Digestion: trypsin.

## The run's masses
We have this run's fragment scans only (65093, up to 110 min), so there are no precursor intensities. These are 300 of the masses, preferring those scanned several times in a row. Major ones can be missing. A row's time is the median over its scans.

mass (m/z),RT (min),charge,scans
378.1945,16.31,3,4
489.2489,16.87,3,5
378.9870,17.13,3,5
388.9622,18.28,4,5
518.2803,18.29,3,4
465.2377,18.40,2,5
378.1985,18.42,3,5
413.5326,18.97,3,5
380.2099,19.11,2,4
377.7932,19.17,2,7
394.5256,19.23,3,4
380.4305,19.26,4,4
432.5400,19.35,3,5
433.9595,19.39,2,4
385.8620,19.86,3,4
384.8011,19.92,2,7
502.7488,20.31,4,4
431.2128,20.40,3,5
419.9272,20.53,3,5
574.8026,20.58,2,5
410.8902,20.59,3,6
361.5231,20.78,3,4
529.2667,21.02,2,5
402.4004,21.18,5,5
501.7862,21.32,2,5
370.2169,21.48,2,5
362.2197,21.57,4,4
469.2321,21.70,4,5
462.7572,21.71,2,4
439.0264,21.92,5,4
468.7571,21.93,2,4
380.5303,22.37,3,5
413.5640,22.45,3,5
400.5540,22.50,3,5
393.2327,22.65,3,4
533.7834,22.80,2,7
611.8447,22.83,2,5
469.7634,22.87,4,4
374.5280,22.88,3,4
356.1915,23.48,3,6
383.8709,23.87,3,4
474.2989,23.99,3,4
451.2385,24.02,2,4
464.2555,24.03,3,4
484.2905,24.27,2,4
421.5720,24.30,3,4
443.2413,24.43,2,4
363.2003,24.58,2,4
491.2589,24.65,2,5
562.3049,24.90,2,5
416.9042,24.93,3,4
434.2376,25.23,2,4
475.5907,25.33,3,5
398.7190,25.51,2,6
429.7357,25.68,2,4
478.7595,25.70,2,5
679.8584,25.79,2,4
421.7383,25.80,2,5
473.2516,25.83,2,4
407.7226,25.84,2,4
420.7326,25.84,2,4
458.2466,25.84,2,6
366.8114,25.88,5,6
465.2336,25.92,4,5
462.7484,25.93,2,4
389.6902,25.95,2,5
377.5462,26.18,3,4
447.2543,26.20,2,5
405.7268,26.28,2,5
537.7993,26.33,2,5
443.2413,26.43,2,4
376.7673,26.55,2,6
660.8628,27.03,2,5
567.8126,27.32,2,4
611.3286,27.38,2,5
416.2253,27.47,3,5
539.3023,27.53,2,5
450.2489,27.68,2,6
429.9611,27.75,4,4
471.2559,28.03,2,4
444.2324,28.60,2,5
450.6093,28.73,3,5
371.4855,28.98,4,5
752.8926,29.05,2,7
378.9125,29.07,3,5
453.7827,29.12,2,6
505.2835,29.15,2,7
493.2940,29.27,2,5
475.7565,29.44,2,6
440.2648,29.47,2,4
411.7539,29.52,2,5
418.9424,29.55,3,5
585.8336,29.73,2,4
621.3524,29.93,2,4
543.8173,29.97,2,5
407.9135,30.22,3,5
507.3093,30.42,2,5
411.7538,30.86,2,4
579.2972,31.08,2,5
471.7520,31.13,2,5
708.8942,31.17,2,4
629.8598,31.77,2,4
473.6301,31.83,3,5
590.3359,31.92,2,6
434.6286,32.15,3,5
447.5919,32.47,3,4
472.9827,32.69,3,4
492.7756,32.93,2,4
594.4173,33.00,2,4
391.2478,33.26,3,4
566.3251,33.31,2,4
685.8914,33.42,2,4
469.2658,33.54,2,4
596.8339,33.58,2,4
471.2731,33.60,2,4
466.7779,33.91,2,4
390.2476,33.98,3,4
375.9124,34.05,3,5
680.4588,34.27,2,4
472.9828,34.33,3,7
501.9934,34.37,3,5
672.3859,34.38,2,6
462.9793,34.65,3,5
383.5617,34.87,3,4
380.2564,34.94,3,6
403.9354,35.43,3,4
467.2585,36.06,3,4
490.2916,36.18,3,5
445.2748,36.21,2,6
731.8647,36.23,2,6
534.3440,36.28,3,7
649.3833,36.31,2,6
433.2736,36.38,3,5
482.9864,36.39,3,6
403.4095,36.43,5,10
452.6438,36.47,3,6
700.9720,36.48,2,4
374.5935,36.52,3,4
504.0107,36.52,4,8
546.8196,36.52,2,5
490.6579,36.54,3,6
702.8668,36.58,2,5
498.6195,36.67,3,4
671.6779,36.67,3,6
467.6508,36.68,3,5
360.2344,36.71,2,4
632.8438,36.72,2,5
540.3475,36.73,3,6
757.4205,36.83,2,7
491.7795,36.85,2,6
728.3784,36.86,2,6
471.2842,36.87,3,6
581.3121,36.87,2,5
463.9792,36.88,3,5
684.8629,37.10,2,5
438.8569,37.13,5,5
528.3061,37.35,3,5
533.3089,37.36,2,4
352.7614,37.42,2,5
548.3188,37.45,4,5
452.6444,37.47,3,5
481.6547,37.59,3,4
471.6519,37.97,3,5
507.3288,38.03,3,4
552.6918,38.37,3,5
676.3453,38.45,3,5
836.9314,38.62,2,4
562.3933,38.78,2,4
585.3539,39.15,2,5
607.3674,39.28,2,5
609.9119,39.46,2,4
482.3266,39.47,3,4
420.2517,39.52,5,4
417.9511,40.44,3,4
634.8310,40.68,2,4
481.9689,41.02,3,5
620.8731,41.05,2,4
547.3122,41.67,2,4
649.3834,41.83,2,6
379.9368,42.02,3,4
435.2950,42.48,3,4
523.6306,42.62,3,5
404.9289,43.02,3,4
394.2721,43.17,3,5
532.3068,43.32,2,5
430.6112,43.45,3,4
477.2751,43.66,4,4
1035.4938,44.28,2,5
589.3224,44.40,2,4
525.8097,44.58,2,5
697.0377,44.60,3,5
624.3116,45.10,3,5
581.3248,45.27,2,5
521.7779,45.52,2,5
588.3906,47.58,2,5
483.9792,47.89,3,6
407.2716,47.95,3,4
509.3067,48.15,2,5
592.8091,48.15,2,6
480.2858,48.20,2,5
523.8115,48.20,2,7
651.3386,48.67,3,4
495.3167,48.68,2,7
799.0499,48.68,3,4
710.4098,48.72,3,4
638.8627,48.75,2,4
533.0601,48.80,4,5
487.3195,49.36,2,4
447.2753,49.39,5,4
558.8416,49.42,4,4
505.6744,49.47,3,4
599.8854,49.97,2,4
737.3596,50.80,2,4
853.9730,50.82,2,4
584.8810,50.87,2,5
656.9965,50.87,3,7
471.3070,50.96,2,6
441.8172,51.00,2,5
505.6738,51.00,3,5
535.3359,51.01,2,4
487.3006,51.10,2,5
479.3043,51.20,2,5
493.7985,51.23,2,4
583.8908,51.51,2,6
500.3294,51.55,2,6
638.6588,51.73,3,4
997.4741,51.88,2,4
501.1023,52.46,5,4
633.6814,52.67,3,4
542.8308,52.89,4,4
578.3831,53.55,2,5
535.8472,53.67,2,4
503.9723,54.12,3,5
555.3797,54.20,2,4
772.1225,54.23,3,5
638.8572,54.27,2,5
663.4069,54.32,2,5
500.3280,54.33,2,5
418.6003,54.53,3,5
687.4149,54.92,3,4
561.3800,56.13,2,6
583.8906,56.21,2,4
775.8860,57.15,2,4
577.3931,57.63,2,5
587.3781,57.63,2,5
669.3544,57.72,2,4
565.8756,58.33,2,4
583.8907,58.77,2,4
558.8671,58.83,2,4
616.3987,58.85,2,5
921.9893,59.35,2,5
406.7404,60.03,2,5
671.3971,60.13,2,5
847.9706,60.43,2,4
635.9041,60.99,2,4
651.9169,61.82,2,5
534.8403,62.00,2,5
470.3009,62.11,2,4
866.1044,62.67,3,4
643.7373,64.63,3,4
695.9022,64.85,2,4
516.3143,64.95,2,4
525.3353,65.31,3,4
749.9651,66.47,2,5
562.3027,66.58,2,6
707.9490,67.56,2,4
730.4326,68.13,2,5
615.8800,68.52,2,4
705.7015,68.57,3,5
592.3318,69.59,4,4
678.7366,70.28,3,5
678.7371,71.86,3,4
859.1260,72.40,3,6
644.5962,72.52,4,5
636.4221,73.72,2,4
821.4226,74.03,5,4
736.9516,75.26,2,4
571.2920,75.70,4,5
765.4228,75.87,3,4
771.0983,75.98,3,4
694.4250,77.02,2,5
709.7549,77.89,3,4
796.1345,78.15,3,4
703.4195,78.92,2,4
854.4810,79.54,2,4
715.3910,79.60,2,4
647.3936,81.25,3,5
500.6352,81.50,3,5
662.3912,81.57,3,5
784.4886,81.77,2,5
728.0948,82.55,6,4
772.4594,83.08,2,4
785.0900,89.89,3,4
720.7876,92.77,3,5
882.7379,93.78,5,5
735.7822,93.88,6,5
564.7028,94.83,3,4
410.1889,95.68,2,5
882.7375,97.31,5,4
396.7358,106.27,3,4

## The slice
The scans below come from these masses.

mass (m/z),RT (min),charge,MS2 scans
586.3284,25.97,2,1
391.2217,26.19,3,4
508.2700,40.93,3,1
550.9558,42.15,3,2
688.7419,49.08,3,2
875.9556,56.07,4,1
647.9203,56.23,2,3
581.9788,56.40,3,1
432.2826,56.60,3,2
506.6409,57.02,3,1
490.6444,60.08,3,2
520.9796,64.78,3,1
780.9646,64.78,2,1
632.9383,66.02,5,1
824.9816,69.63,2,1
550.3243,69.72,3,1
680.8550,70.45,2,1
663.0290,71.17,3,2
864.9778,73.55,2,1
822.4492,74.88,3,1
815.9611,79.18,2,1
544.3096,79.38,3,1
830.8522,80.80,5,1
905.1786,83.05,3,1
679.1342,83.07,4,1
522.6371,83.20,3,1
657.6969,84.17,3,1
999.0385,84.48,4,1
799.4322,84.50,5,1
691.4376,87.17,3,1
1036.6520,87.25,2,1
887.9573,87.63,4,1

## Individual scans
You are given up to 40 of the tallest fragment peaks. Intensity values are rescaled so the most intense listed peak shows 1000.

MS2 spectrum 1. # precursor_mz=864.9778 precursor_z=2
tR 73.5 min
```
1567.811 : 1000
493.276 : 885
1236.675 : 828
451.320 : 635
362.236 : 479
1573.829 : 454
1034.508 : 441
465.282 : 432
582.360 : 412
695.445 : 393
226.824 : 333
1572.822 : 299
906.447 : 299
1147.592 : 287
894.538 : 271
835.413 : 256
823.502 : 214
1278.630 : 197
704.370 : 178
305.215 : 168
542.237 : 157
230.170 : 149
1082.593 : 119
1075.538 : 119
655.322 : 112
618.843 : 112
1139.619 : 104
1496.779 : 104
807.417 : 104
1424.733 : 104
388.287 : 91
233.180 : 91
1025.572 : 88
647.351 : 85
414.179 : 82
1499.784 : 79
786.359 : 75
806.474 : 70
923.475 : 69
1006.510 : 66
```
Interpretation: [+304.2071]-GMPGGMAQLMK[+304.2071] 0.99
Annotated peaks: b2 = 493.276 | y9 = 1236.675 | y1 = 451.320 | b1 = 362.236 | b8 = 1034.508 | a2 = 465.282 | y2 = 582.360 | y3 = 695.445 | b7 = 906.447 | b9 = 1147.592 | y5 = 894.538 | b6 = 835.413 | y4 = 823.502 | b10 = 1278.630 | b5 = 704.370 | tag ion = 305.215 | PGGMAQ internal = 542.237 | y7 = 1082.593 | y9 2+ = 618.843 | y8 = 1139.619 | a6 = 807.417 | y6 = 1025.572 | b4 = 647.351 | PGGMA internal = 414.179 | y4-NH3 = 806.474 | a8 = 1006.510

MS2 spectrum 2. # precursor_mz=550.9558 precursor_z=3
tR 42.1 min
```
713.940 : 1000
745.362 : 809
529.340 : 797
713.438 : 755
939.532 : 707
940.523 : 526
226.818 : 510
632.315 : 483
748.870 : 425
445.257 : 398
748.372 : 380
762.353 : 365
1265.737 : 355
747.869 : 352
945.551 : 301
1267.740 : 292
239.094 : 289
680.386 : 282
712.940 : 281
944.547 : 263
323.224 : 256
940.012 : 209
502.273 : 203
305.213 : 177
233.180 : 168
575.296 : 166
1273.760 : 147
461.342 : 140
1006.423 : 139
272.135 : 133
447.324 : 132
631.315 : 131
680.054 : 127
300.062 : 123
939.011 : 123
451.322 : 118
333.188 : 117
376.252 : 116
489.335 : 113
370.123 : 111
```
Interpretation: [+304.2071]-AIREDMENVNR 0.99
Annotated peaks: b8 2+ = 632.315 | b5 2+ = 445.257 | y6 = 762.353 | b3 2+ = 323.224 | y4 = 502.273 | tag ion = 305.213 | b7 2+ = 575.296 | a2 = 461.342 | y8 = 1006.423 | y2-NH3 = 272.135 | y5 = 631.315 | b1 = 376.252 | b2 = 489.335

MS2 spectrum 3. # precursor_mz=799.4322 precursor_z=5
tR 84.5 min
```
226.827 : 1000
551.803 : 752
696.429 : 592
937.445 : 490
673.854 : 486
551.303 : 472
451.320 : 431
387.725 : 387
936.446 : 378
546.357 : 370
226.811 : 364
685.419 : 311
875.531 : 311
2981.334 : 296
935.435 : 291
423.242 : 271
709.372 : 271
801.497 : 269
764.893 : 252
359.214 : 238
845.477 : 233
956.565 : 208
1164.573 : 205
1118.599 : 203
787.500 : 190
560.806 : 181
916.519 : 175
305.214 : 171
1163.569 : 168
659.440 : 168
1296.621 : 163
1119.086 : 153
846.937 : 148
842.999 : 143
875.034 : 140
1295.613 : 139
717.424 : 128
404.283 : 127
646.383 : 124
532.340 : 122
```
Interpretation: [+304.2071]-VAAIQNGK[+304.2071]PIFYMTASFQAPEAGFEHQK[+304.2071] 0.90
Annotated peaks: y7-H2O 2+ = 551.803 | y9 2+ = 673.854 | y1 = 451.320 | b3 = 546.357 | y4 2+ = 423.242 | y10 2+ = 709.372 | y11-NH3 2+ = 764.893 | y4 = 845.477 | b5 = 787.500 | y7 2+ = 560.806 | tag ion = 305.214 | b4 = 659.440 | y12 2+ = 846.937 | b1 = 404.283

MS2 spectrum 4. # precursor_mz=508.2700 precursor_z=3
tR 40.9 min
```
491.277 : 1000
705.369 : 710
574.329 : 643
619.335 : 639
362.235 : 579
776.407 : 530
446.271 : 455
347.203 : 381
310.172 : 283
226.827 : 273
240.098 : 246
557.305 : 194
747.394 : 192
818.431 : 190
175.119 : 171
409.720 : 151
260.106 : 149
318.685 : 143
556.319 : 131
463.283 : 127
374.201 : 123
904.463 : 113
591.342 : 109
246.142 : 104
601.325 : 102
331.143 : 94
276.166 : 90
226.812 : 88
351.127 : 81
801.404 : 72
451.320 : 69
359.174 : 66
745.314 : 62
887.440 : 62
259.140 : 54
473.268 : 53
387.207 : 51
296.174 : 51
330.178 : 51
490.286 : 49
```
Interpretation: [+304.2071]-GEQQAMQVATR 0.99
Annotated peaks: b2 = 491.277 | y6 = 705.369 | y5 = 574.329 | b3 = 619.335 | b1 = 362.235 | y7 = 776.407 | y4 = 446.271 | y3 = 347.203 | y5-NH3 = 557.305 | b4 = 747.394 | b5 = 818.431 | y1 = 175.119 | MQ internal = 260.106 | y5-H2O = 556.319 | a2 = 463.283 | y8 = 904.463 | a3 = 591.342 | b3-H2O = 601.325 | QAM internal = 331.143 | y2 = 276.166 | b5-NH3 = 801.404 | MQV internal = 359.174 | y8-NH3 = 887.440 | y2-NH3 = 259.140 | b2-H2O = 473.268 | y3-NH3 = 330.178

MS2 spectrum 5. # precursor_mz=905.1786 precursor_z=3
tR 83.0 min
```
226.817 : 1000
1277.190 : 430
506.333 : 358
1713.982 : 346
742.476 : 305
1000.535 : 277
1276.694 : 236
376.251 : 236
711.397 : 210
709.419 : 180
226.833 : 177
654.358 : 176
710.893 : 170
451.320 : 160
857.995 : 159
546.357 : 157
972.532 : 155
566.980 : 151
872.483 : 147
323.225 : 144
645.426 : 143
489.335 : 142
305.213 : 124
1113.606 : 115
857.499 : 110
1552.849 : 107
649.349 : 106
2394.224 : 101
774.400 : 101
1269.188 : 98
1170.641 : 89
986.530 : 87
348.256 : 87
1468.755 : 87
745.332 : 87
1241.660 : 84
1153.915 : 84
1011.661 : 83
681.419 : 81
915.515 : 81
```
Interpretation: [+304.2071]-ALGYYQPTIEFDLRPPPK[+304.2071] 0.99
Annotated peaks: y6 2+ = 506.333 | y12 = 1713.982 | y4 = 742.476 | b6 = 1000.535 | b1 = 376.251 | b4 = 709.419 | y1 = 451.320 | y12 2+ 13C = 857.995 | b3 = 546.357 | b5 = 872.483 | y3 = 645.426 | b2 = 489.335 | tag ion = 305.213 | y12 2+ = 857.499 | b14 2+ = 986.530 | a1 = 348.256 | y6 = 1011.661 | a4 = 681.419

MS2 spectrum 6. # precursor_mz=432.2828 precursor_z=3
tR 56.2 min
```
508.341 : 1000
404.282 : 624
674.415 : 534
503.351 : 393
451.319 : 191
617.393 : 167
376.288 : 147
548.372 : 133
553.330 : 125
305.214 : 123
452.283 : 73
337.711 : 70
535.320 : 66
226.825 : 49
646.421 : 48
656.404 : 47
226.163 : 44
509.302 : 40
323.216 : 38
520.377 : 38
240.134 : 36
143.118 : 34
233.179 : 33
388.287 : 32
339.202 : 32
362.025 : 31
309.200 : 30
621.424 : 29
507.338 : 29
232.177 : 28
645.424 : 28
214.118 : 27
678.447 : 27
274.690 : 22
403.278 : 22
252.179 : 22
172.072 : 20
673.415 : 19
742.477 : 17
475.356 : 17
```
Interpretation: [+304.2071]-VVNGLGK[+304.2071] 0.99
Annotated peaks: y2 = 508.341 | b1 = 404.282 | b4 = 674.415 | b2 = 503.351 | y1 = 451.319 | b3 = 617.393 | a1 = 376.288 | tag ion = 305.214 | a4 = 646.421 | b4-H2O = 656.404 | y1 2+ = 226.163 | y3 = 621.424 | VN internal = 214.118 | y4 = 678.447 | NG internal = 172.072 | a2 = 475.356

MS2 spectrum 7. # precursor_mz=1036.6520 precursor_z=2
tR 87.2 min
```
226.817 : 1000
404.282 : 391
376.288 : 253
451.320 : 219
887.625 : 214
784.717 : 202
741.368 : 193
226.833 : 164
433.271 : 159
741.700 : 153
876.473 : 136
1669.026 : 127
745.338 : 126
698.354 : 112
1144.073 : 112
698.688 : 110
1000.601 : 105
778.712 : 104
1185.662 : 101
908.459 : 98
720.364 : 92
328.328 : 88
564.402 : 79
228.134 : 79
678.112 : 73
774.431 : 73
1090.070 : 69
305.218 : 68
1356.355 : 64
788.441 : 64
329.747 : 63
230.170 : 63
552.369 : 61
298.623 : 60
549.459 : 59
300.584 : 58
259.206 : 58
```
Interpretation: [+304.2071]-VPSGEIINAPLLLK[+304.2071] 0.90
Annotated peaks: b1 = 404.282 | a1 = 376.288 | y1 = 451.320 | y5 = 887.625 | y13 = 1669.026 | b7 = 1000.601 | y2 = 564.402 | b5 = 774.431

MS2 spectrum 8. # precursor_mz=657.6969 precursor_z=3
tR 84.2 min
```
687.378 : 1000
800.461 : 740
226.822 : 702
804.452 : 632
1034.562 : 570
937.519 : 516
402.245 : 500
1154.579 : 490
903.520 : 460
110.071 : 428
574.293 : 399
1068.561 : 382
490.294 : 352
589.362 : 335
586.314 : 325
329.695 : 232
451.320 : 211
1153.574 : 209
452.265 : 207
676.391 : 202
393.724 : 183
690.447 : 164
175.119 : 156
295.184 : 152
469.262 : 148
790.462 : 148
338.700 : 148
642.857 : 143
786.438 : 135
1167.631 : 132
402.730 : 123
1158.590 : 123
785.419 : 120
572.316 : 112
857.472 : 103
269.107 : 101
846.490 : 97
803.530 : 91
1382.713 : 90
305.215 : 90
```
Interpretation: [+304.2071]-ANVSQVMHIIGDVAGR 0.99
Annotated peaks: y7 = 687.378 | y8 = 800.461 | b5 = 804.452 | b7 = 1034.562 | y9 = 937.519 | y4 = 402.245 | b6 = 903.520 | immonium H = 110.071 | y6 = 574.293 | y10 = 1068.561 | b2 = 490.294 | b3 = 589.362 | b8 2+ = 586.314 | b4 = 676.391 | y1 = 175.119 | y9 2+ = 469.262 | b9 2+ = 642.857 | b5-H2O = 786.438 | y11 = 1167.631 | b12 2+ = 785.419 | MH internal = 269.107 | y13 = 1382.713 | tag ion = 305.215

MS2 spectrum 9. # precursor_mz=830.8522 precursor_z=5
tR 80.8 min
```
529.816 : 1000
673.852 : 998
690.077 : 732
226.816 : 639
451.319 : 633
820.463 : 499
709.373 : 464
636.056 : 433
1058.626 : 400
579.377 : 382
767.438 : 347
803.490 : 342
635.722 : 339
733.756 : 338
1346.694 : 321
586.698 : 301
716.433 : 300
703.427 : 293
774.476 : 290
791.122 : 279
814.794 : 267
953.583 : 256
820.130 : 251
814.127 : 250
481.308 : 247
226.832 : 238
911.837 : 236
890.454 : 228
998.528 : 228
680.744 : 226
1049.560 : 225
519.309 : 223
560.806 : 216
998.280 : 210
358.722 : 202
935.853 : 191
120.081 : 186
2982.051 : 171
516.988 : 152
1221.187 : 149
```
Compared with scan 3, this peptide measures about 157.10 Da heavier. The peaks in common include that scan's y1, y7 2+, y9 2+ and y10 2+.
Interpretation: [+304.2071]-RVAAIQN[+0.9840]GK[+304.2071]PIFYMTASFQAPEAGFEHQK[+304.2071] 0.95
Annotated peaks: b7 2+ = 529.816 | y9 2+ = 673.852 | b13 3+ = 690.077 | y1 = 451.319 | b17 3+ 13C = 820.463 | y10 2+ = 709.373 | b12 3+ 13C = 636.056 | b7 = 1058.626 | y2 = 579.377 | b15 3+ = 767.438 | b12 3+ = 635.722 | b14 3+ = 733.756 | y9 = 1346.694 | b11 3+ = 586.698 | y3 = 716.433 | b9 2+ = 774.476 | b16 3+ = 791.122 | b17 3+ = 820.130 | b19 3+ = 911.837 | y13 2+ = 890.454 | y6 = 1049.560 | y7 2+ = 560.806 | y3 2+ = 358.722 | immonium F = 120.081 | b17-NH3 2+ = 1221.187

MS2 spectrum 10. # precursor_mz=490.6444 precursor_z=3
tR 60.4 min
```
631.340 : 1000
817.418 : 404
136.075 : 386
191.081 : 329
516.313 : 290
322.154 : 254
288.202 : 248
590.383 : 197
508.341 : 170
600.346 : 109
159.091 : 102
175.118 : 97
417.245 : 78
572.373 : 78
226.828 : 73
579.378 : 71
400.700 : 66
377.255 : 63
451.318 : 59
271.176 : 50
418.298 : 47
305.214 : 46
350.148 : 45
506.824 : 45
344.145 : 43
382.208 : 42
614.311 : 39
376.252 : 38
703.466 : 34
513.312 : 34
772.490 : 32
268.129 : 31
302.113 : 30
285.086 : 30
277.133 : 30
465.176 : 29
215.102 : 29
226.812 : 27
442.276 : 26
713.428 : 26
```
Interpretation: [+304.2071]-LATISTAGK[+304.2071] 0.90
Annotated peaks: b3 = 590.383 | y2 = 508.341 | b3-H2O = 572.373 | y3 = 579.378 | y1 = 451.318 | b1 = 418.298 | tag ion = 305.214 | b4 = 703.466 | b5-H2O = 772.490

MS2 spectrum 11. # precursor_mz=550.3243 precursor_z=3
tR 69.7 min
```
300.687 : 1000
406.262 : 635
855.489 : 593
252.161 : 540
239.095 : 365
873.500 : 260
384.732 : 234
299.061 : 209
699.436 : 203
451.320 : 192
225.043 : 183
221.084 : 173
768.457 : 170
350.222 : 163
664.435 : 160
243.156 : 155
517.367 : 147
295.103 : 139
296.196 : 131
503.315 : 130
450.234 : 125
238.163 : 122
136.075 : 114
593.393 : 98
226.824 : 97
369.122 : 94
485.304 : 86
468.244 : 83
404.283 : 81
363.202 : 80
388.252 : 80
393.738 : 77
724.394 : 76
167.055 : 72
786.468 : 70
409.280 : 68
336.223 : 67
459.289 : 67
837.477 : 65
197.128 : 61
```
Interpretation: [+304.2071]-VLFYNQEK[+304.2071] 0.90
Annotated peaks: y1 = 451.320 | b3 = 664.435 | b2 = 517.367 | immonium Y = 136.075 | b1 = 404.283

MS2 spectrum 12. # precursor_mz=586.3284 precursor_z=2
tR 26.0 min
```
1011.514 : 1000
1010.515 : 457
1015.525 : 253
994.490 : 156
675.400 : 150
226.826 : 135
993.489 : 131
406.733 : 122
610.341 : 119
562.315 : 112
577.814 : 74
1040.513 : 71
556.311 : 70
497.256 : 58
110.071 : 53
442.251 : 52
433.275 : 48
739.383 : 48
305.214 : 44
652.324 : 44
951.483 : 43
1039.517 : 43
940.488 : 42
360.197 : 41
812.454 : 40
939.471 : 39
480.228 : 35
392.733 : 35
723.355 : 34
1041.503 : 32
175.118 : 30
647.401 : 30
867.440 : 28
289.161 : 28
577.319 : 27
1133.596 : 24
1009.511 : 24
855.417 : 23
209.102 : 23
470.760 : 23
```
Interpretation: [+304.2071]-QELHAGGR 0.99
Annotated peaks: b3 = 675.400 | b4 2+ = 406.733 | y6 = 610.341 | b2 = 562.315 | prec-NH3 2+ = 577.814 | y5 = 497.256 | immonium H = 110.071 | b5 2+ = 442.251 | b1 = 433.275 | y7 = 739.383 | tag ion = 305.214 | y4 = 360.197 | b4 = 812.454 | y5-NH3 = 480.228 | y1 = 175.118 | a3 = 647.401 | y3 = 289.161 | prec-H2O 2+ = 577.319 | b6 2+ = 470.760

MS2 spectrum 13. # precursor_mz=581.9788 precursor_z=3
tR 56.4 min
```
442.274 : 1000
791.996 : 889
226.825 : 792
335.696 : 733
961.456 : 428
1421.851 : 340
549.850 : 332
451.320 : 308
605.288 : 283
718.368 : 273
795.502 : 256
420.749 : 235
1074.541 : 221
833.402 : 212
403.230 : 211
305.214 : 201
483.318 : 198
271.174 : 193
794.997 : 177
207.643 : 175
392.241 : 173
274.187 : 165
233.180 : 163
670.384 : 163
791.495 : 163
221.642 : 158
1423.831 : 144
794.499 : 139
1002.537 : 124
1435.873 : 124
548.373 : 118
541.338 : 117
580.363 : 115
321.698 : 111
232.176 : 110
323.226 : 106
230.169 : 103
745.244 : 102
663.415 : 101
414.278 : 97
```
Interpretation: [+304.2071]-HVELGADISDEVR 0.99
Annotated peaks: b1 = 442.274 | b3 2+ = 335.696 | y9 = 961.456 | y5 = 605.288 | y6 = 718.368 | b5 2+ = 420.749 | y10 = 1074.541 | y7 = 833.402 | y3 = 403.230 | tag ion = 305.214 | b2 2+ = 271.174 | b4 2+ = 392.241 | y2 = 274.187 | b3 = 670.384 | b1 2+ = 221.642 | b2 = 541.338 | a1 = 414.278

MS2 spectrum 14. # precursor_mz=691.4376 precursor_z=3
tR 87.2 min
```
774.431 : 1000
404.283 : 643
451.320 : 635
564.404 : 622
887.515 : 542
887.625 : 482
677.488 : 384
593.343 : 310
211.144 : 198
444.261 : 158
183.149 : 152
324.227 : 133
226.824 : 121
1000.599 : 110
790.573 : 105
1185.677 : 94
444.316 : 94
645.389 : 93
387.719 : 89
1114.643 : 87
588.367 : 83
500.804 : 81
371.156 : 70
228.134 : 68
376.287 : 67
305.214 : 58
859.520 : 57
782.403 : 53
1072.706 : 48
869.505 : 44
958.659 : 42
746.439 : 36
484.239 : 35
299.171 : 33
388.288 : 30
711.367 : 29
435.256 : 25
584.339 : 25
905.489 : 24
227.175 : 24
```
The same neutral mass as scan 7, at another charge and at about the same time. The peaks in common include that scan's b1, b5, b7, y1, y2 and y5.
Interpretation: [+304.2071]-VPSGEIINAPLLLK[+304.2071] 0.99
Annotated peaks: b5 = 774.431 | b1 = 404.283 | y1 = 451.320 | y2 = 564.404 | b6 = 887.515 | y5 = 887.625 | y3 = 677.488 | PL internal = 211.144 | PL-CO internal = 183.149 | PLL internal = 324.227 | b7 = 1000.599 | y4 = 790.573 | b9 = 1185.677 | y5 2+ = 444.316 | b4 = 645.389 | b8 = 1114.643 | b3 = 588.367 | PSGE internal = 371.156 | IN internal = 228.134 | a1 = 376.287 | tag ion = 305.214 | a6 = 859.520 | y7 = 1072.706 | b6-H2O = 869.505 | y6 = 958.659 | a5 = 746.439 | PSGEI internal = 484.239 | INA internal = 299.171 | II internal = 227.175

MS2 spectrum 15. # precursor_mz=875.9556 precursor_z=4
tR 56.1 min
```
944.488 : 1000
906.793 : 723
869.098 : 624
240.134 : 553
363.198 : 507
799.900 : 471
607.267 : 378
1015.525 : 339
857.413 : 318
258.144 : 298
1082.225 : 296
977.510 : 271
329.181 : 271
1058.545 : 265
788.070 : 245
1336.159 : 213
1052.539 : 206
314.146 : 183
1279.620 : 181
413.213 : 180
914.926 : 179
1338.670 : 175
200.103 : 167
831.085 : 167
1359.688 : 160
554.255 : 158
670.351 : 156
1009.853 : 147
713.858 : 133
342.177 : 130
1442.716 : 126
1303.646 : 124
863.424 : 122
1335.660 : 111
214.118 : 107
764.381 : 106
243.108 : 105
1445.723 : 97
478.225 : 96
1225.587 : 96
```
Interpretation: ASVAQNVILNETK[+304.2071]DDATGNK[+304.2071]TDEDSTR 0.99
Annotated peaks: y20 3+ = 944.488 | y19 3+ = 906.793 | y18 3+ = 869.098 | b3-H2O = 240.134 | y3 = 363.198 | y12 2+ = 799.900 | y5 = 607.267 | y22 3+ = 1015.525 | y13 2+ = 857.413 | b3 = 258.144 | y21 3+ = 977.510 | b4 = 329.181 | y16 3+ = 788.070 | AQN internal = 314.146 | VAQN internal = 413.213 | y14 2+ = 914.926 | AQ internal = 200.103 | y17 3+ = 831.085 | y19 2+ = 1359.688 | b6-NH3 = 554.255 | b7 = 670.351 | y10 2+ = 713.858 | QNV internal = 342.177 | NV internal = 214.118 | y11 2+ = 764.381 | QN internal = 243.108 | y4 = 478.225

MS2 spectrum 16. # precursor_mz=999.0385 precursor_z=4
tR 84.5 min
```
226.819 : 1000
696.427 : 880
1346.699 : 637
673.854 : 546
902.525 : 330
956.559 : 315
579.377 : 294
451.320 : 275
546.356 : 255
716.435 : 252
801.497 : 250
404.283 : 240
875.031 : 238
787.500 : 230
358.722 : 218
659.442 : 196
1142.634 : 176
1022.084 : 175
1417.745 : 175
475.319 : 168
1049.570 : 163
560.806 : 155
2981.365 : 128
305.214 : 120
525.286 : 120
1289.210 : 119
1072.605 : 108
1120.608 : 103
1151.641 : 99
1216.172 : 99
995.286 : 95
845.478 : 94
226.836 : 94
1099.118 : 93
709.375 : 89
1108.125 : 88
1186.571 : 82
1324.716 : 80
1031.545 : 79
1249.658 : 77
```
Same neutral mass as scan 3, in a different charge state and at about the same time. The peaks in common include scan 3's b3, b4, b5, y1, y4, y7 2+, y9 2+ and y10 2+.
Interpretation: [+304.2071]-VAAIQNGK[+304.2071]PIFYMTASFQAPEAGFEHQK[+304.2071] 0.99
Annotated peaks: y9 = 1346.699 | y9 2+ = 673.854 | y2 = 579.377 | y1 = 451.320 | b3 = 546.356 | y3 = 716.435 | b1 = 404.283 | b5 = 787.500 | y3 2+ = 358.722 | b4 = 659.442 | b16-NH3 2+ = 1142.634 | y10 = 1417.745 | b2 = 475.319 | y6 = 1049.570 | y7 2+ = 560.806 | tag ion = 305.214 | y6 2+ = 525.286 | y7 = 1120.608 | b17-NH3 2+ = 1216.172 | y4 = 845.478 | b15-NH3 2+ = 1099.118 | y10 2+ = 709.375 | y22 3+ = 1031.545 | y8 = 1249.658

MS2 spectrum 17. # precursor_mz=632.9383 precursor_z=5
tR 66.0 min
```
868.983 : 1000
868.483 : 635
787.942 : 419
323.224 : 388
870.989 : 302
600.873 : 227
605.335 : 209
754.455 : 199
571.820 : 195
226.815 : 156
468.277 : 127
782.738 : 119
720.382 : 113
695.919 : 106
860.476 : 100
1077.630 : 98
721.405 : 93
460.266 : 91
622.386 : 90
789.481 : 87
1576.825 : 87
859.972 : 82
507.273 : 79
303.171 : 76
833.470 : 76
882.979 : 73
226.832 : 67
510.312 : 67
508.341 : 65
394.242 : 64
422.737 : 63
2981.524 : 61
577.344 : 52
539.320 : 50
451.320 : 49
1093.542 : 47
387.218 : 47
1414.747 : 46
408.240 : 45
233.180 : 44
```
Interpretation: unassigned

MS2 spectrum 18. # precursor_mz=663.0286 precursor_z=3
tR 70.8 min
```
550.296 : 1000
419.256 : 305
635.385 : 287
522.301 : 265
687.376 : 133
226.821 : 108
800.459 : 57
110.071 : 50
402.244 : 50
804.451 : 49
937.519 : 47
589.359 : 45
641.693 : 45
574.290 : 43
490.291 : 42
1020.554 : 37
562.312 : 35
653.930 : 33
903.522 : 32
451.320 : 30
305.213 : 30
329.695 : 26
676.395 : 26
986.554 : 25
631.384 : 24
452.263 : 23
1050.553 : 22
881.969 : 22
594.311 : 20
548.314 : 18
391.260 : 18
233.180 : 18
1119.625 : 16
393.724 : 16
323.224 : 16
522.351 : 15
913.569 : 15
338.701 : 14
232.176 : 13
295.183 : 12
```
Against scan 8, the neutral mass is about 16.00 Da heavier. Shared peaks include that scan's b4, b5, b6, y4, y6, y7, y8 and y9. Shifted by that mass, divided by the ion's charge: that scan's b7 to 1050.553, b8 2+ to 594.311.
Interpretation: [+304.2071]-ANVSQVM[+15.9949]HIIGDVAGR 0.99
Annotated peaks: y7 = 687.376 | y8 = 800.459 | immonium H = 110.071 | y4 = 402.244 | b5 = 804.451 | y9 = 937.519 | b3 = 589.359 | prec-CH4SO 3+ = 641.693 | y6 = 574.290 | b2 = 490.291 | y10-CH4SO = 1020.554 | b6 = 903.522 | tag ion = 305.213 | b4 = 676.395 | b7-CH4SO = 986.554 | b7 = 1050.553 | b8 2+ = 594.311 | y11-CH4SO = 1119.625

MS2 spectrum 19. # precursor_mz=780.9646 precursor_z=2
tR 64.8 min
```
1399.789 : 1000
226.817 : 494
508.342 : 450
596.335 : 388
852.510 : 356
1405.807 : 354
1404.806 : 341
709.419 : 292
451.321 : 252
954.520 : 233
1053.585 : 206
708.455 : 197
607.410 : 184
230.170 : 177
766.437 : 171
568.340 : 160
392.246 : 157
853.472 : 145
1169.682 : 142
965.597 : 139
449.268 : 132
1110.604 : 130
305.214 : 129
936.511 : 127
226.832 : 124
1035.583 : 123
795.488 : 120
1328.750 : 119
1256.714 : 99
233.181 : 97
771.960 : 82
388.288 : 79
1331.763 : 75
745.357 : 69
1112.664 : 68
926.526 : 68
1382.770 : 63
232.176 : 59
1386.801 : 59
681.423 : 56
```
Interpretation: [+304.2071]-SGFLGSTVGK[+304.2071] 0.99
Annotated peaks: y2 = 508.342 | b3 = 596.335 | y6 = 852.510 | b4 = 709.419 | y1 = 451.321 | b7 = 954.520 | b8 = 1053.585 | y4 = 708.455 | y3 = 607.410 | b5 = 766.437 | a3 = 568.340 | b1 = 392.246 | b6 = 853.472 | y9 = 1169.682 | y7 = 965.597 | b2 = 449.268 | b9 = 1110.604 | tag ion = 305.214 | b7-H2O = 936.511 | b8-H2O = 1035.583 | y5 = 795.488 | prec-H2O 2+ = 771.960 | y8 = 1112.664 | a7 = 926.526 | a4 = 681.423

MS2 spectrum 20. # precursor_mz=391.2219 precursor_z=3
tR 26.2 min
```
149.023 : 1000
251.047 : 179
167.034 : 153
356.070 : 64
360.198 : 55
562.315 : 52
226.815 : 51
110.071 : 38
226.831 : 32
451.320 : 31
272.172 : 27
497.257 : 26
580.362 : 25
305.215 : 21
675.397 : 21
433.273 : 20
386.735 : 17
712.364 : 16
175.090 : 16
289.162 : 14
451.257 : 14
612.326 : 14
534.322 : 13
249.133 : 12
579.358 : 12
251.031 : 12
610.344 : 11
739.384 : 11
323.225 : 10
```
The same neutral mass as scan 12, at another charge and at about the same time. The peaks in common include that scan's b1, b2, b3, y3, y4, y5, y6 and y7.
Interpretation: [+304.2071]-QELHAGGR 0.90
Annotated peaks: y4 = 360.198 | b2 = 562.315 | immonium H = 110.071 | y5 = 497.257 | tag ion = 305.215 | b3 = 675.397 | b1 = 433.273 | y3 = 289.162 | a2 = 534.322 | y5 2+ = 249.133 | y6 = 610.344 | y7 = 739.384

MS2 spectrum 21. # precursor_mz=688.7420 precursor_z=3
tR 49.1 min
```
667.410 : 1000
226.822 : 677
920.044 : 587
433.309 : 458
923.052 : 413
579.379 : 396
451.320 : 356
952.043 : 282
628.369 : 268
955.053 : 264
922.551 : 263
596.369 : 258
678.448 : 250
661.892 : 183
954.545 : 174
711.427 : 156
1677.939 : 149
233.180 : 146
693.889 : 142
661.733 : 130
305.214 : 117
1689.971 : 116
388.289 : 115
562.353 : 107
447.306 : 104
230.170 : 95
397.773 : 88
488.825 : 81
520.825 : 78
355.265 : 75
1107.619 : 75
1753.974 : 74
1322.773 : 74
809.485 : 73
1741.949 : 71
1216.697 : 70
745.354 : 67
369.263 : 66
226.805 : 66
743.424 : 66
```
Interpretation: [+304.2071]-K[+304.2071]GVM[+15.9949]TNMVQK[+304.2071] 0.99
Annotated peaks: prec-CH4SO 3+ = 667.410 | y1-H2O = 433.309 | y2 = 579.379 | y1 = 451.320 | b6 2+ = 628.369 | y3 = 678.448 | b7 2+ = 693.889 | tag ion = 305.214 | y2-NH3 = 562.353 | b3 2+ = 447.306 | b2 2+ = 397.773 | b4 2+ = 520.825 | y7-CH4SO = 1107.619 | b7-CH4SO = 1322.773 | y4 = 809.485 | b1 2+ = 369.263 | b8 2+ = 743.424

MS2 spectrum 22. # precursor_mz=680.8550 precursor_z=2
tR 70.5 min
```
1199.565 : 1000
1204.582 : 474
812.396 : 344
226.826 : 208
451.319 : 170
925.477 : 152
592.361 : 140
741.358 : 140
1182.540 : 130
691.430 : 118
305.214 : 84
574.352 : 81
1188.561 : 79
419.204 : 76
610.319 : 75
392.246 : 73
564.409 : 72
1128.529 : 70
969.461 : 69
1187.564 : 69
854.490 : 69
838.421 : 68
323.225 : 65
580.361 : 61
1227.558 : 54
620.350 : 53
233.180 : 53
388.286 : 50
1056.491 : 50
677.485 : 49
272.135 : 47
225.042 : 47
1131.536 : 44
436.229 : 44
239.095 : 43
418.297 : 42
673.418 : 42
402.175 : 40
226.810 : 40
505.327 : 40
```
Interpretation: [+304.2071]-SMSMAIFNR 0.99
Annotated peaks: b5 = 812.396 | b6 = 925.477 | b4 = 741.358 | tag ion = 305.214 | y3-NH3 = 419.204 | b3 = 610.319 | b1 = 392.246 | y8 = 969.461 | y7 = 838.421 | y5 = 620.350 | y2-NH3 = 272.135 | y3 = 436.229

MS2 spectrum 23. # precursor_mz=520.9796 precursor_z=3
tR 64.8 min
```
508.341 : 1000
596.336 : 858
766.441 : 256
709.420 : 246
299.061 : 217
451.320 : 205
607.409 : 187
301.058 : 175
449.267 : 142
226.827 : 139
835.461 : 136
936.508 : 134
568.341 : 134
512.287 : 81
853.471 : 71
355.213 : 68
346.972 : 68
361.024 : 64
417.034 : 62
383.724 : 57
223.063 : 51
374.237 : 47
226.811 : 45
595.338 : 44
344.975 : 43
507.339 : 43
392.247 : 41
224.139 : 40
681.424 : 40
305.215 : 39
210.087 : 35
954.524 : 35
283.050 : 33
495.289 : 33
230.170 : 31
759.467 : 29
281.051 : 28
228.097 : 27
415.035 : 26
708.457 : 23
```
The same neutral mass as scan 19, at another charge and at about the same time. Recurring here: that scan's b4, b5, b6, b7, y1, y2, y3 and y4.
Interpretation: [+304.2071]-SGFLGSTVGK[+304.2071] 0.99
Annotated peaks: y2 = 508.341 | b3 = 596.336 | b5 = 766.441 | b4 = 709.420 | y1 = 451.320 | y3 = 607.409 | b2 = 449.267 | b6-H2O = 835.461 | b7-H2O = 936.508 | a3 = 568.341 | b6 = 853.471 | b1 = 392.247 | a4 = 681.424 | tag ion = 305.215 | b7 = 954.524 | y4 = 708.457

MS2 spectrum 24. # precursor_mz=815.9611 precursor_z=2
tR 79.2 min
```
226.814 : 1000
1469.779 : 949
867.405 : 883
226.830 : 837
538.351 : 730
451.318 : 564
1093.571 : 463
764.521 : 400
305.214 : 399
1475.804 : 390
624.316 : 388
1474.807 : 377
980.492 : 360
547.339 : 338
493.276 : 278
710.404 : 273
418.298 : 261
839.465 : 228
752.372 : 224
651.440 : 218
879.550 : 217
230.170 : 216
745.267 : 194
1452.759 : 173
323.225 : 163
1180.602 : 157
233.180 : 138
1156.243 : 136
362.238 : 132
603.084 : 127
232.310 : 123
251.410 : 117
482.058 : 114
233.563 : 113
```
Interpretation: [+304.2071]-GMMQDLLSK[+304.2071] 0.99
Annotated peaks: b5 = 867.405 | y2 = 538.351 | y1 = 451.318 | b7 = 1093.571 | y4 = 764.521 | tag ion = 305.214 | b3 = 624.316 | b6 = 980.492 | b2 = 493.276 | b4 = 752.372 | y3 = 651.440 | y5 = 879.550 | b8 = 1180.602 | b1 = 362.238

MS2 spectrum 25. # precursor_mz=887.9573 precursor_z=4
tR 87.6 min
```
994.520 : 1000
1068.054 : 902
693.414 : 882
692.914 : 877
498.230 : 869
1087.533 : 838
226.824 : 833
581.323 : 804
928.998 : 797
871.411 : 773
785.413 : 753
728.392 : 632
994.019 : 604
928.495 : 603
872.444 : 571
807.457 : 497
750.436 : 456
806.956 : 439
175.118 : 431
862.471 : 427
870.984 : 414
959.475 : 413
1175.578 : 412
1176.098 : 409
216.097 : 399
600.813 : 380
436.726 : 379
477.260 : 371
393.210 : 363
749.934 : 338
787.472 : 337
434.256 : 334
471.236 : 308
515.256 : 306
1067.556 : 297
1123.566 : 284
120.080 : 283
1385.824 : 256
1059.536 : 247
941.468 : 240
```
Interpretation: [+304.2071]-EFFGSSQLSQFMDQNNPLSEITHK[+304.2071]R 0.99
Annotated peaks: y14 2+ 13C = 994.520 | y9 2+ 13C = 693.414 | y9 2+ = 692.914 | b7 = 1087.533 | b2 = 581.323 | y13 2+ 13C = 928.998 | b4 = 785.413 | b3 = 728.392 | y14 2+ = 994.019 | y13 2+ = 928.495 | b5 = 872.444 | y11 2+ 13C = 807.457 | y10 2+ 13C = 750.436 | y11 2+ = 806.956 | y1 = 175.118 | y12-NH3 2+ = 862.471 | y12 2+ = 870.984 | b6 = 959.475 | SQ internal = 216.097 | y10 2+ = 749.934 | b1 = 434.256 | y15 2+ = 1067.556 | immonium F = 120.080 | a7 = 1059.536 | b6-H2O = 941.468

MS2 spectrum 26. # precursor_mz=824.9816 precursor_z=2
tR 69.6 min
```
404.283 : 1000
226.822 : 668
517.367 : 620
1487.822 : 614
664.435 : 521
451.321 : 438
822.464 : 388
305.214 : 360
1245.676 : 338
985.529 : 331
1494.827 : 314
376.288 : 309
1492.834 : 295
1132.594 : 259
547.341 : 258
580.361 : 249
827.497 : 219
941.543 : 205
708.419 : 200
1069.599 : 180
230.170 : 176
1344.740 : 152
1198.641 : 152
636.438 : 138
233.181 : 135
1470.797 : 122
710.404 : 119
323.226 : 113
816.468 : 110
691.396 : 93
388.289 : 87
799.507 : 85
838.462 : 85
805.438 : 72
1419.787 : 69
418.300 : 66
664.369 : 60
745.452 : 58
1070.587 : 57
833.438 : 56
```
Same neutral mass as scan 11, at another charge and at about the same time. Shared peaks include scan 11's b1, b2, b3 and y1.
Interpretation: [+304.2071]-VLFYNQEK[+304.2071] 0.99
Annotated peaks: b1 = 404.283 | b2 = 517.367 | b3 = 664.435 | y1 = 451.321 | y4 = 822.464 | tag ion = 305.214 | y7 = 1245.676 | y5 = 985.529 | a1 = 376.288 | y6 = 1132.594 | y2 = 580.361 | b4 = 827.497 | b5 = 941.543 | y3 = 708.419 | b6 = 1069.599 | b7 = 1198.641 | a3 = 636.438 | prec-NH3 2+ = 816.468 | y3-NH3 = 691.396 | a4 = 799.507 | y4-NH3 = 805.438

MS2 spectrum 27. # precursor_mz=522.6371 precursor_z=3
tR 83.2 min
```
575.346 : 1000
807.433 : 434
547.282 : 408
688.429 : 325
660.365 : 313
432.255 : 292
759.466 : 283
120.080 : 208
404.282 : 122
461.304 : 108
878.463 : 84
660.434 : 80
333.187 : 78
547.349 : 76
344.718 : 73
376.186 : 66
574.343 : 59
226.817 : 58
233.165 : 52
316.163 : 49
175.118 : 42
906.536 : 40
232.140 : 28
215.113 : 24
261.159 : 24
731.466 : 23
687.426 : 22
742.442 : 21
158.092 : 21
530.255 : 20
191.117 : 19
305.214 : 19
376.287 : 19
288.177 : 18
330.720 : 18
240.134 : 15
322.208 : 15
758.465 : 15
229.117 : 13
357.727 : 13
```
Interpretation: [+304.2071]-VGNLAFLDVTGR 0.99
Annotated peaks: b3 = 575.346 | y7 = 807.433 | y5 = 547.282 | b4 = 688.429 | y6 = 660.365 | y4 = 432.255 | b5 = 759.466 | immonium F = 120.080 | b1 = 404.282 | b2 = 461.304 | y8 = 878.463 | a4 = 660.434 | y3 = 333.187 | a3 = 547.349 | FLD internal = 376.186 | FL-CO internal = 233.165 | y3-NH3 = 316.163 | y1 = 175.118 | b6 = 906.536 | y2 = 232.140 | y2-NH3 = 215.113 | FL internal = 261.159 | a5 = 731.466 | b5-NH3 = 742.442 | y1-NH3 = 158.092 | y5-NH3 = 530.255 | tag ion = 305.214 | a1 = 376.287 | LD internal = 229.117

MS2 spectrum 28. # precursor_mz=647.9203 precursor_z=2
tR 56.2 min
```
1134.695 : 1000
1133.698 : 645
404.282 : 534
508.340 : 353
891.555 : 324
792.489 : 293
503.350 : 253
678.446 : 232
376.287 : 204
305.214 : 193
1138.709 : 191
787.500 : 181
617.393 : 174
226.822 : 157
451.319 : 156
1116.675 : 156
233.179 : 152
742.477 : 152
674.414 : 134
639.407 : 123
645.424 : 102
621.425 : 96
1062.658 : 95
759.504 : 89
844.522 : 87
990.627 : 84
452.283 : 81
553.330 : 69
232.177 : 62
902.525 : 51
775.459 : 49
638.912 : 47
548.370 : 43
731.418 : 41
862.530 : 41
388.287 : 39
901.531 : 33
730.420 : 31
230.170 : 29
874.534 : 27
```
Same neutral mass as scan 6, in a different charge state and at about the same time. The peaks in common include scan 6's b1, b2, b3, b4, y1, y2, y3 and y4.
Interpretation: [+304.2071]-VVNGLGK[+304.2071] 0.99
Annotated peaks: b1 = 404.282 | y2 = 508.340 | y6 = 891.555 | y5 = 792.489 | b2 = 503.350 | y4 = 678.446 | a1 = 376.287 | tag ion = 305.214 | b5 = 787.500 | b3 = 617.393 | y1 = 451.319 | b4 = 674.414 | prec-NH3 2+ = 639.407 | y3 = 621.425 | a5 = 759.504 | b6 = 844.522 | y5-NH3 = 775.459 | prec-H2O 2+ = 638.912 | y6-NH3 = 874.534

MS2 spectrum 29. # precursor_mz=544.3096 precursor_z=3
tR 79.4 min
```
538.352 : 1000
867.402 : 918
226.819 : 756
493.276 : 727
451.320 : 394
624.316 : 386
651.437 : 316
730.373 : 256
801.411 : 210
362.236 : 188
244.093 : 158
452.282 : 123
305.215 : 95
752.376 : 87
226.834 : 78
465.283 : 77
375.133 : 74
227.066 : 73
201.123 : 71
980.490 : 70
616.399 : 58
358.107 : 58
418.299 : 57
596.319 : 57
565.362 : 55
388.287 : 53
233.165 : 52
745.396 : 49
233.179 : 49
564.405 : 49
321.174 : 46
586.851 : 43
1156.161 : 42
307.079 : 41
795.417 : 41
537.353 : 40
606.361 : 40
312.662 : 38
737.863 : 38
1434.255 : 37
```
Same neutral mass as scan 24, in a different charge state and at about the same time. Shared peaks include that scan's b2, b3, b4, b5, b6, y1, y2 and y3.
Interpretation: [+304.2071]-GMMQDLLSK[+304.2071] 0.99
Annotated peaks: y2 = 538.352 | b5 = 867.402 | b2 = 493.276 | y1 = 451.320 | b3 = 624.316 | y3 = 651.437 | b1 = 362.236 | QD internal = 244.093 | tag ion = 305.215 | b4 = 752.376 | a2 = 465.283 | MQD internal = 375.133 | LS internal = 201.123 | b6 = 980.490 | a3 = 596.319

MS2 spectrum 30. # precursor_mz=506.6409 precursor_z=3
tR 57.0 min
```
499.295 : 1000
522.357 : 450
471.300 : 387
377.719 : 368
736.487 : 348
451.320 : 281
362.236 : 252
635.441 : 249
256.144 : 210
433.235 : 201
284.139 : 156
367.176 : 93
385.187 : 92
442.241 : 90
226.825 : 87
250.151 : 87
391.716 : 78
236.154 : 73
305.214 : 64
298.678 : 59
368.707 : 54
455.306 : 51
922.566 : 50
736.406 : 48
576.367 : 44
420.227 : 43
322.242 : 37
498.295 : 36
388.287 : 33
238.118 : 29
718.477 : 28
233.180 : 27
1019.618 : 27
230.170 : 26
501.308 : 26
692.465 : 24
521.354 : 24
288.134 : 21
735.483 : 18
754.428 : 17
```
Interpretation: [+304.2071]-GHPWTLAK[+304.2071] 0.99
Annotated peaks: b2 = 499.295 | y2 = 522.357 | a2 = 471.300 | y4 = 736.487 | y1 = 451.320 | b1 = 362.236 | y3 = 635.441 | PW-CO internal = 256.144 | b5-H2O 2+ = 433.235 | PW internal = 284.139 | PWT-H2O internal = 367.176 | PWT internal = 385.187 | b5 2+ = 442.241 | b2 2+ = 250.151 | b4 2+ = 391.716 | tag ion = 305.214 | b3 2+ = 298.678 | y5 = 922.566 | y4-H2O = 718.477 | y6 = 1019.618 | y6-H2O 2+ = 501.308 | WT internal = 288.134

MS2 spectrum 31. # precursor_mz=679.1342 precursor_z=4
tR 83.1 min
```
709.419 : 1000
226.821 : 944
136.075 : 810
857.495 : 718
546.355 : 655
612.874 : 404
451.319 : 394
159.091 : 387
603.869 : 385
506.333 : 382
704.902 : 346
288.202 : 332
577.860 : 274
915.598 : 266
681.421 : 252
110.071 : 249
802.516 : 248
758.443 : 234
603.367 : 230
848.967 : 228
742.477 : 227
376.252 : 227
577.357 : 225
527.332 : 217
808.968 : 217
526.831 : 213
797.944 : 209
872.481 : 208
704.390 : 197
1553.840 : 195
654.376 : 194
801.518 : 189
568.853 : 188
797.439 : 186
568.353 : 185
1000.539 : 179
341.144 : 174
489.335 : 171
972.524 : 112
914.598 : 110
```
Same neutral mass as scan 5, in a different charge state and at about the same time. The peaks in common include that scan's b3, b4, b5, b6, y1, y4, y6 2+ and y12 2+.
Interpretation: [+304.2071]-ALGYYQPTIEFDLRPPPK[+304.2071] 0.99
Annotated peaks: b4 = 709.419 | immonium Y = 136.075 | y12 2+ = 857.495 | b3 = 546.355 | y1 = 451.319 | y6 2+ = 506.333 | a4 = 681.421 | y10 2+ = 758.443 | y4 = 742.477 | b1 = 376.252 | y11 2+ = 808.968 | b5 = 872.481 | b6 = 1000.539 | b2 = 489.335

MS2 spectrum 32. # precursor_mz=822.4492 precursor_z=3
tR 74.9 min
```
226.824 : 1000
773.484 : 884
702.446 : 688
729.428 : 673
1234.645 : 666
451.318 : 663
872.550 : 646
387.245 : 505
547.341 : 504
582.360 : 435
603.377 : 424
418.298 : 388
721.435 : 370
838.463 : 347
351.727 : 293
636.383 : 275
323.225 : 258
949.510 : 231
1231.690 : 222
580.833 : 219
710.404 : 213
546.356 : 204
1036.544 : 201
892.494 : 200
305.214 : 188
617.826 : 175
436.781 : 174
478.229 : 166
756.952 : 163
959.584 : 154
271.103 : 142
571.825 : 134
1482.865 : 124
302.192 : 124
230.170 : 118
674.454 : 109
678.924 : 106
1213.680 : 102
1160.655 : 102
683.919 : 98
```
Interpretation: [+304.2071]-IQGVAVSNSAPTSGYFMK[+304.2071] 0.99
Annotated peaks: b5 = 773.484 | b4 = 702.446 | y3 = 729.428 | y8 = 1234.645 | y1 = 451.318 | b6 = 872.550 | y2 = 582.360 | b3 = 603.377 | b1 = 418.298 | y5 = 949.510 | b10 = 1231.690 | b2 = 546.356 | y6 = 1036.544 | y4 = 892.494 | tag ion = 305.214 | y8 2+ = 617.826 | b7 = 959.584 | a4 = 674.454 | b10-H2O = 1213.680 | b9 = 1160.655

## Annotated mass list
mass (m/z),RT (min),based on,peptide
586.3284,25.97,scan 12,[+304.2071]-QELHAGGR
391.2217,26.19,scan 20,[+304.2071]-QELHAGGR
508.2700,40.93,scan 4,[+304.2071]-GEQQAMQVATR
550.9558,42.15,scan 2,[+304.2071]-AIREDMENVNR
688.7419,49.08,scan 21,[+304.2071]-K[+304.2071]GVM[+15.9949]TNMVQK[+304.2071]
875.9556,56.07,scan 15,ASVAQNVILNETK[+304.2071]DDATGNK[+304.2071]TDEDSTR
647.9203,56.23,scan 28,[+304.2071]-VVNGLGK[+304.2071]
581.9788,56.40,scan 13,[+304.2071]-HVELGADISDEVR
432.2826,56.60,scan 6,[+304.2071]-VVNGLGK[+304.2071]
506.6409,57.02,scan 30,[+304.2071]-GHPWTLAK[+304.2071]
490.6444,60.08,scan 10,[+304.2071]-LATISTAGK[+304.2071]
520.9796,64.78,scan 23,[+304.2071]-SGFLGSTVGK[+304.2071]
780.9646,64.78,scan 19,[+304.2071]-SGFLGSTVGK[+304.2071]
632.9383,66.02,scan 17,unlabelled
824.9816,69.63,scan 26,[+304.2071]-VLFYNQEK[+304.2071]
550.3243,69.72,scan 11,[+304.2071]-VLFYNQEK[+304.2071]
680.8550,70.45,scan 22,[+304.2071]-SMSMAIFNR
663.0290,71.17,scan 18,[+304.2071]-ANVSQVM[+15.9949]HIIGDVAGR
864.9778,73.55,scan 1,[+304.2071]-GMPGGMAQLMK[+304.2071]
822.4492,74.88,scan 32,[+304.2071]-IQGVAVSNSAPTSGYFMK[+304.2071]
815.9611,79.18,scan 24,[+304.2071]-GMMQDLLSK[+304.2071]
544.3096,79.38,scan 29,[+304.2071]-GMMQDLLSK[+304.2071]
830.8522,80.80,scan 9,[+304.2071]-RVAAIQN[+0.9840]GK[+304.2071]PIFYMTASFQAPEAGFEHQK[+304.2071]
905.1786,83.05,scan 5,[+304.2071]-ALGYYQPTIEFDLRPPPK[+304.2071]
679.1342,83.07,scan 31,[+304.2071]-ALGYYQPTIEFDLRPPPK[+304.2071]
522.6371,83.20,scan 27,[+304.2071]-VGNLAFLDVTGR
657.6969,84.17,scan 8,[+304.2071]-ANVSQVMHIIGDVAGR
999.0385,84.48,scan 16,[+304.2071]-VAAIQNGK[+304.2071]PIFYMTASFQAPEAGFEHQK[+304.2071]
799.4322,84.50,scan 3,[+304.2071]-VAAIQNGK[+304.2071]PIFYMTASFQAPEAGFEHQK[+304.2071]
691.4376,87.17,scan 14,[+304.2071]-VPSGEIINAPLLLK[+304.2071]
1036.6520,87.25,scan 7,[+304.2071]-VPSGEIINAPLLLK[+304.2071]
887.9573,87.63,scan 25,[+304.2071]-EFFGSSQLSQFMDQNNPLSEITHK[+304.2071]R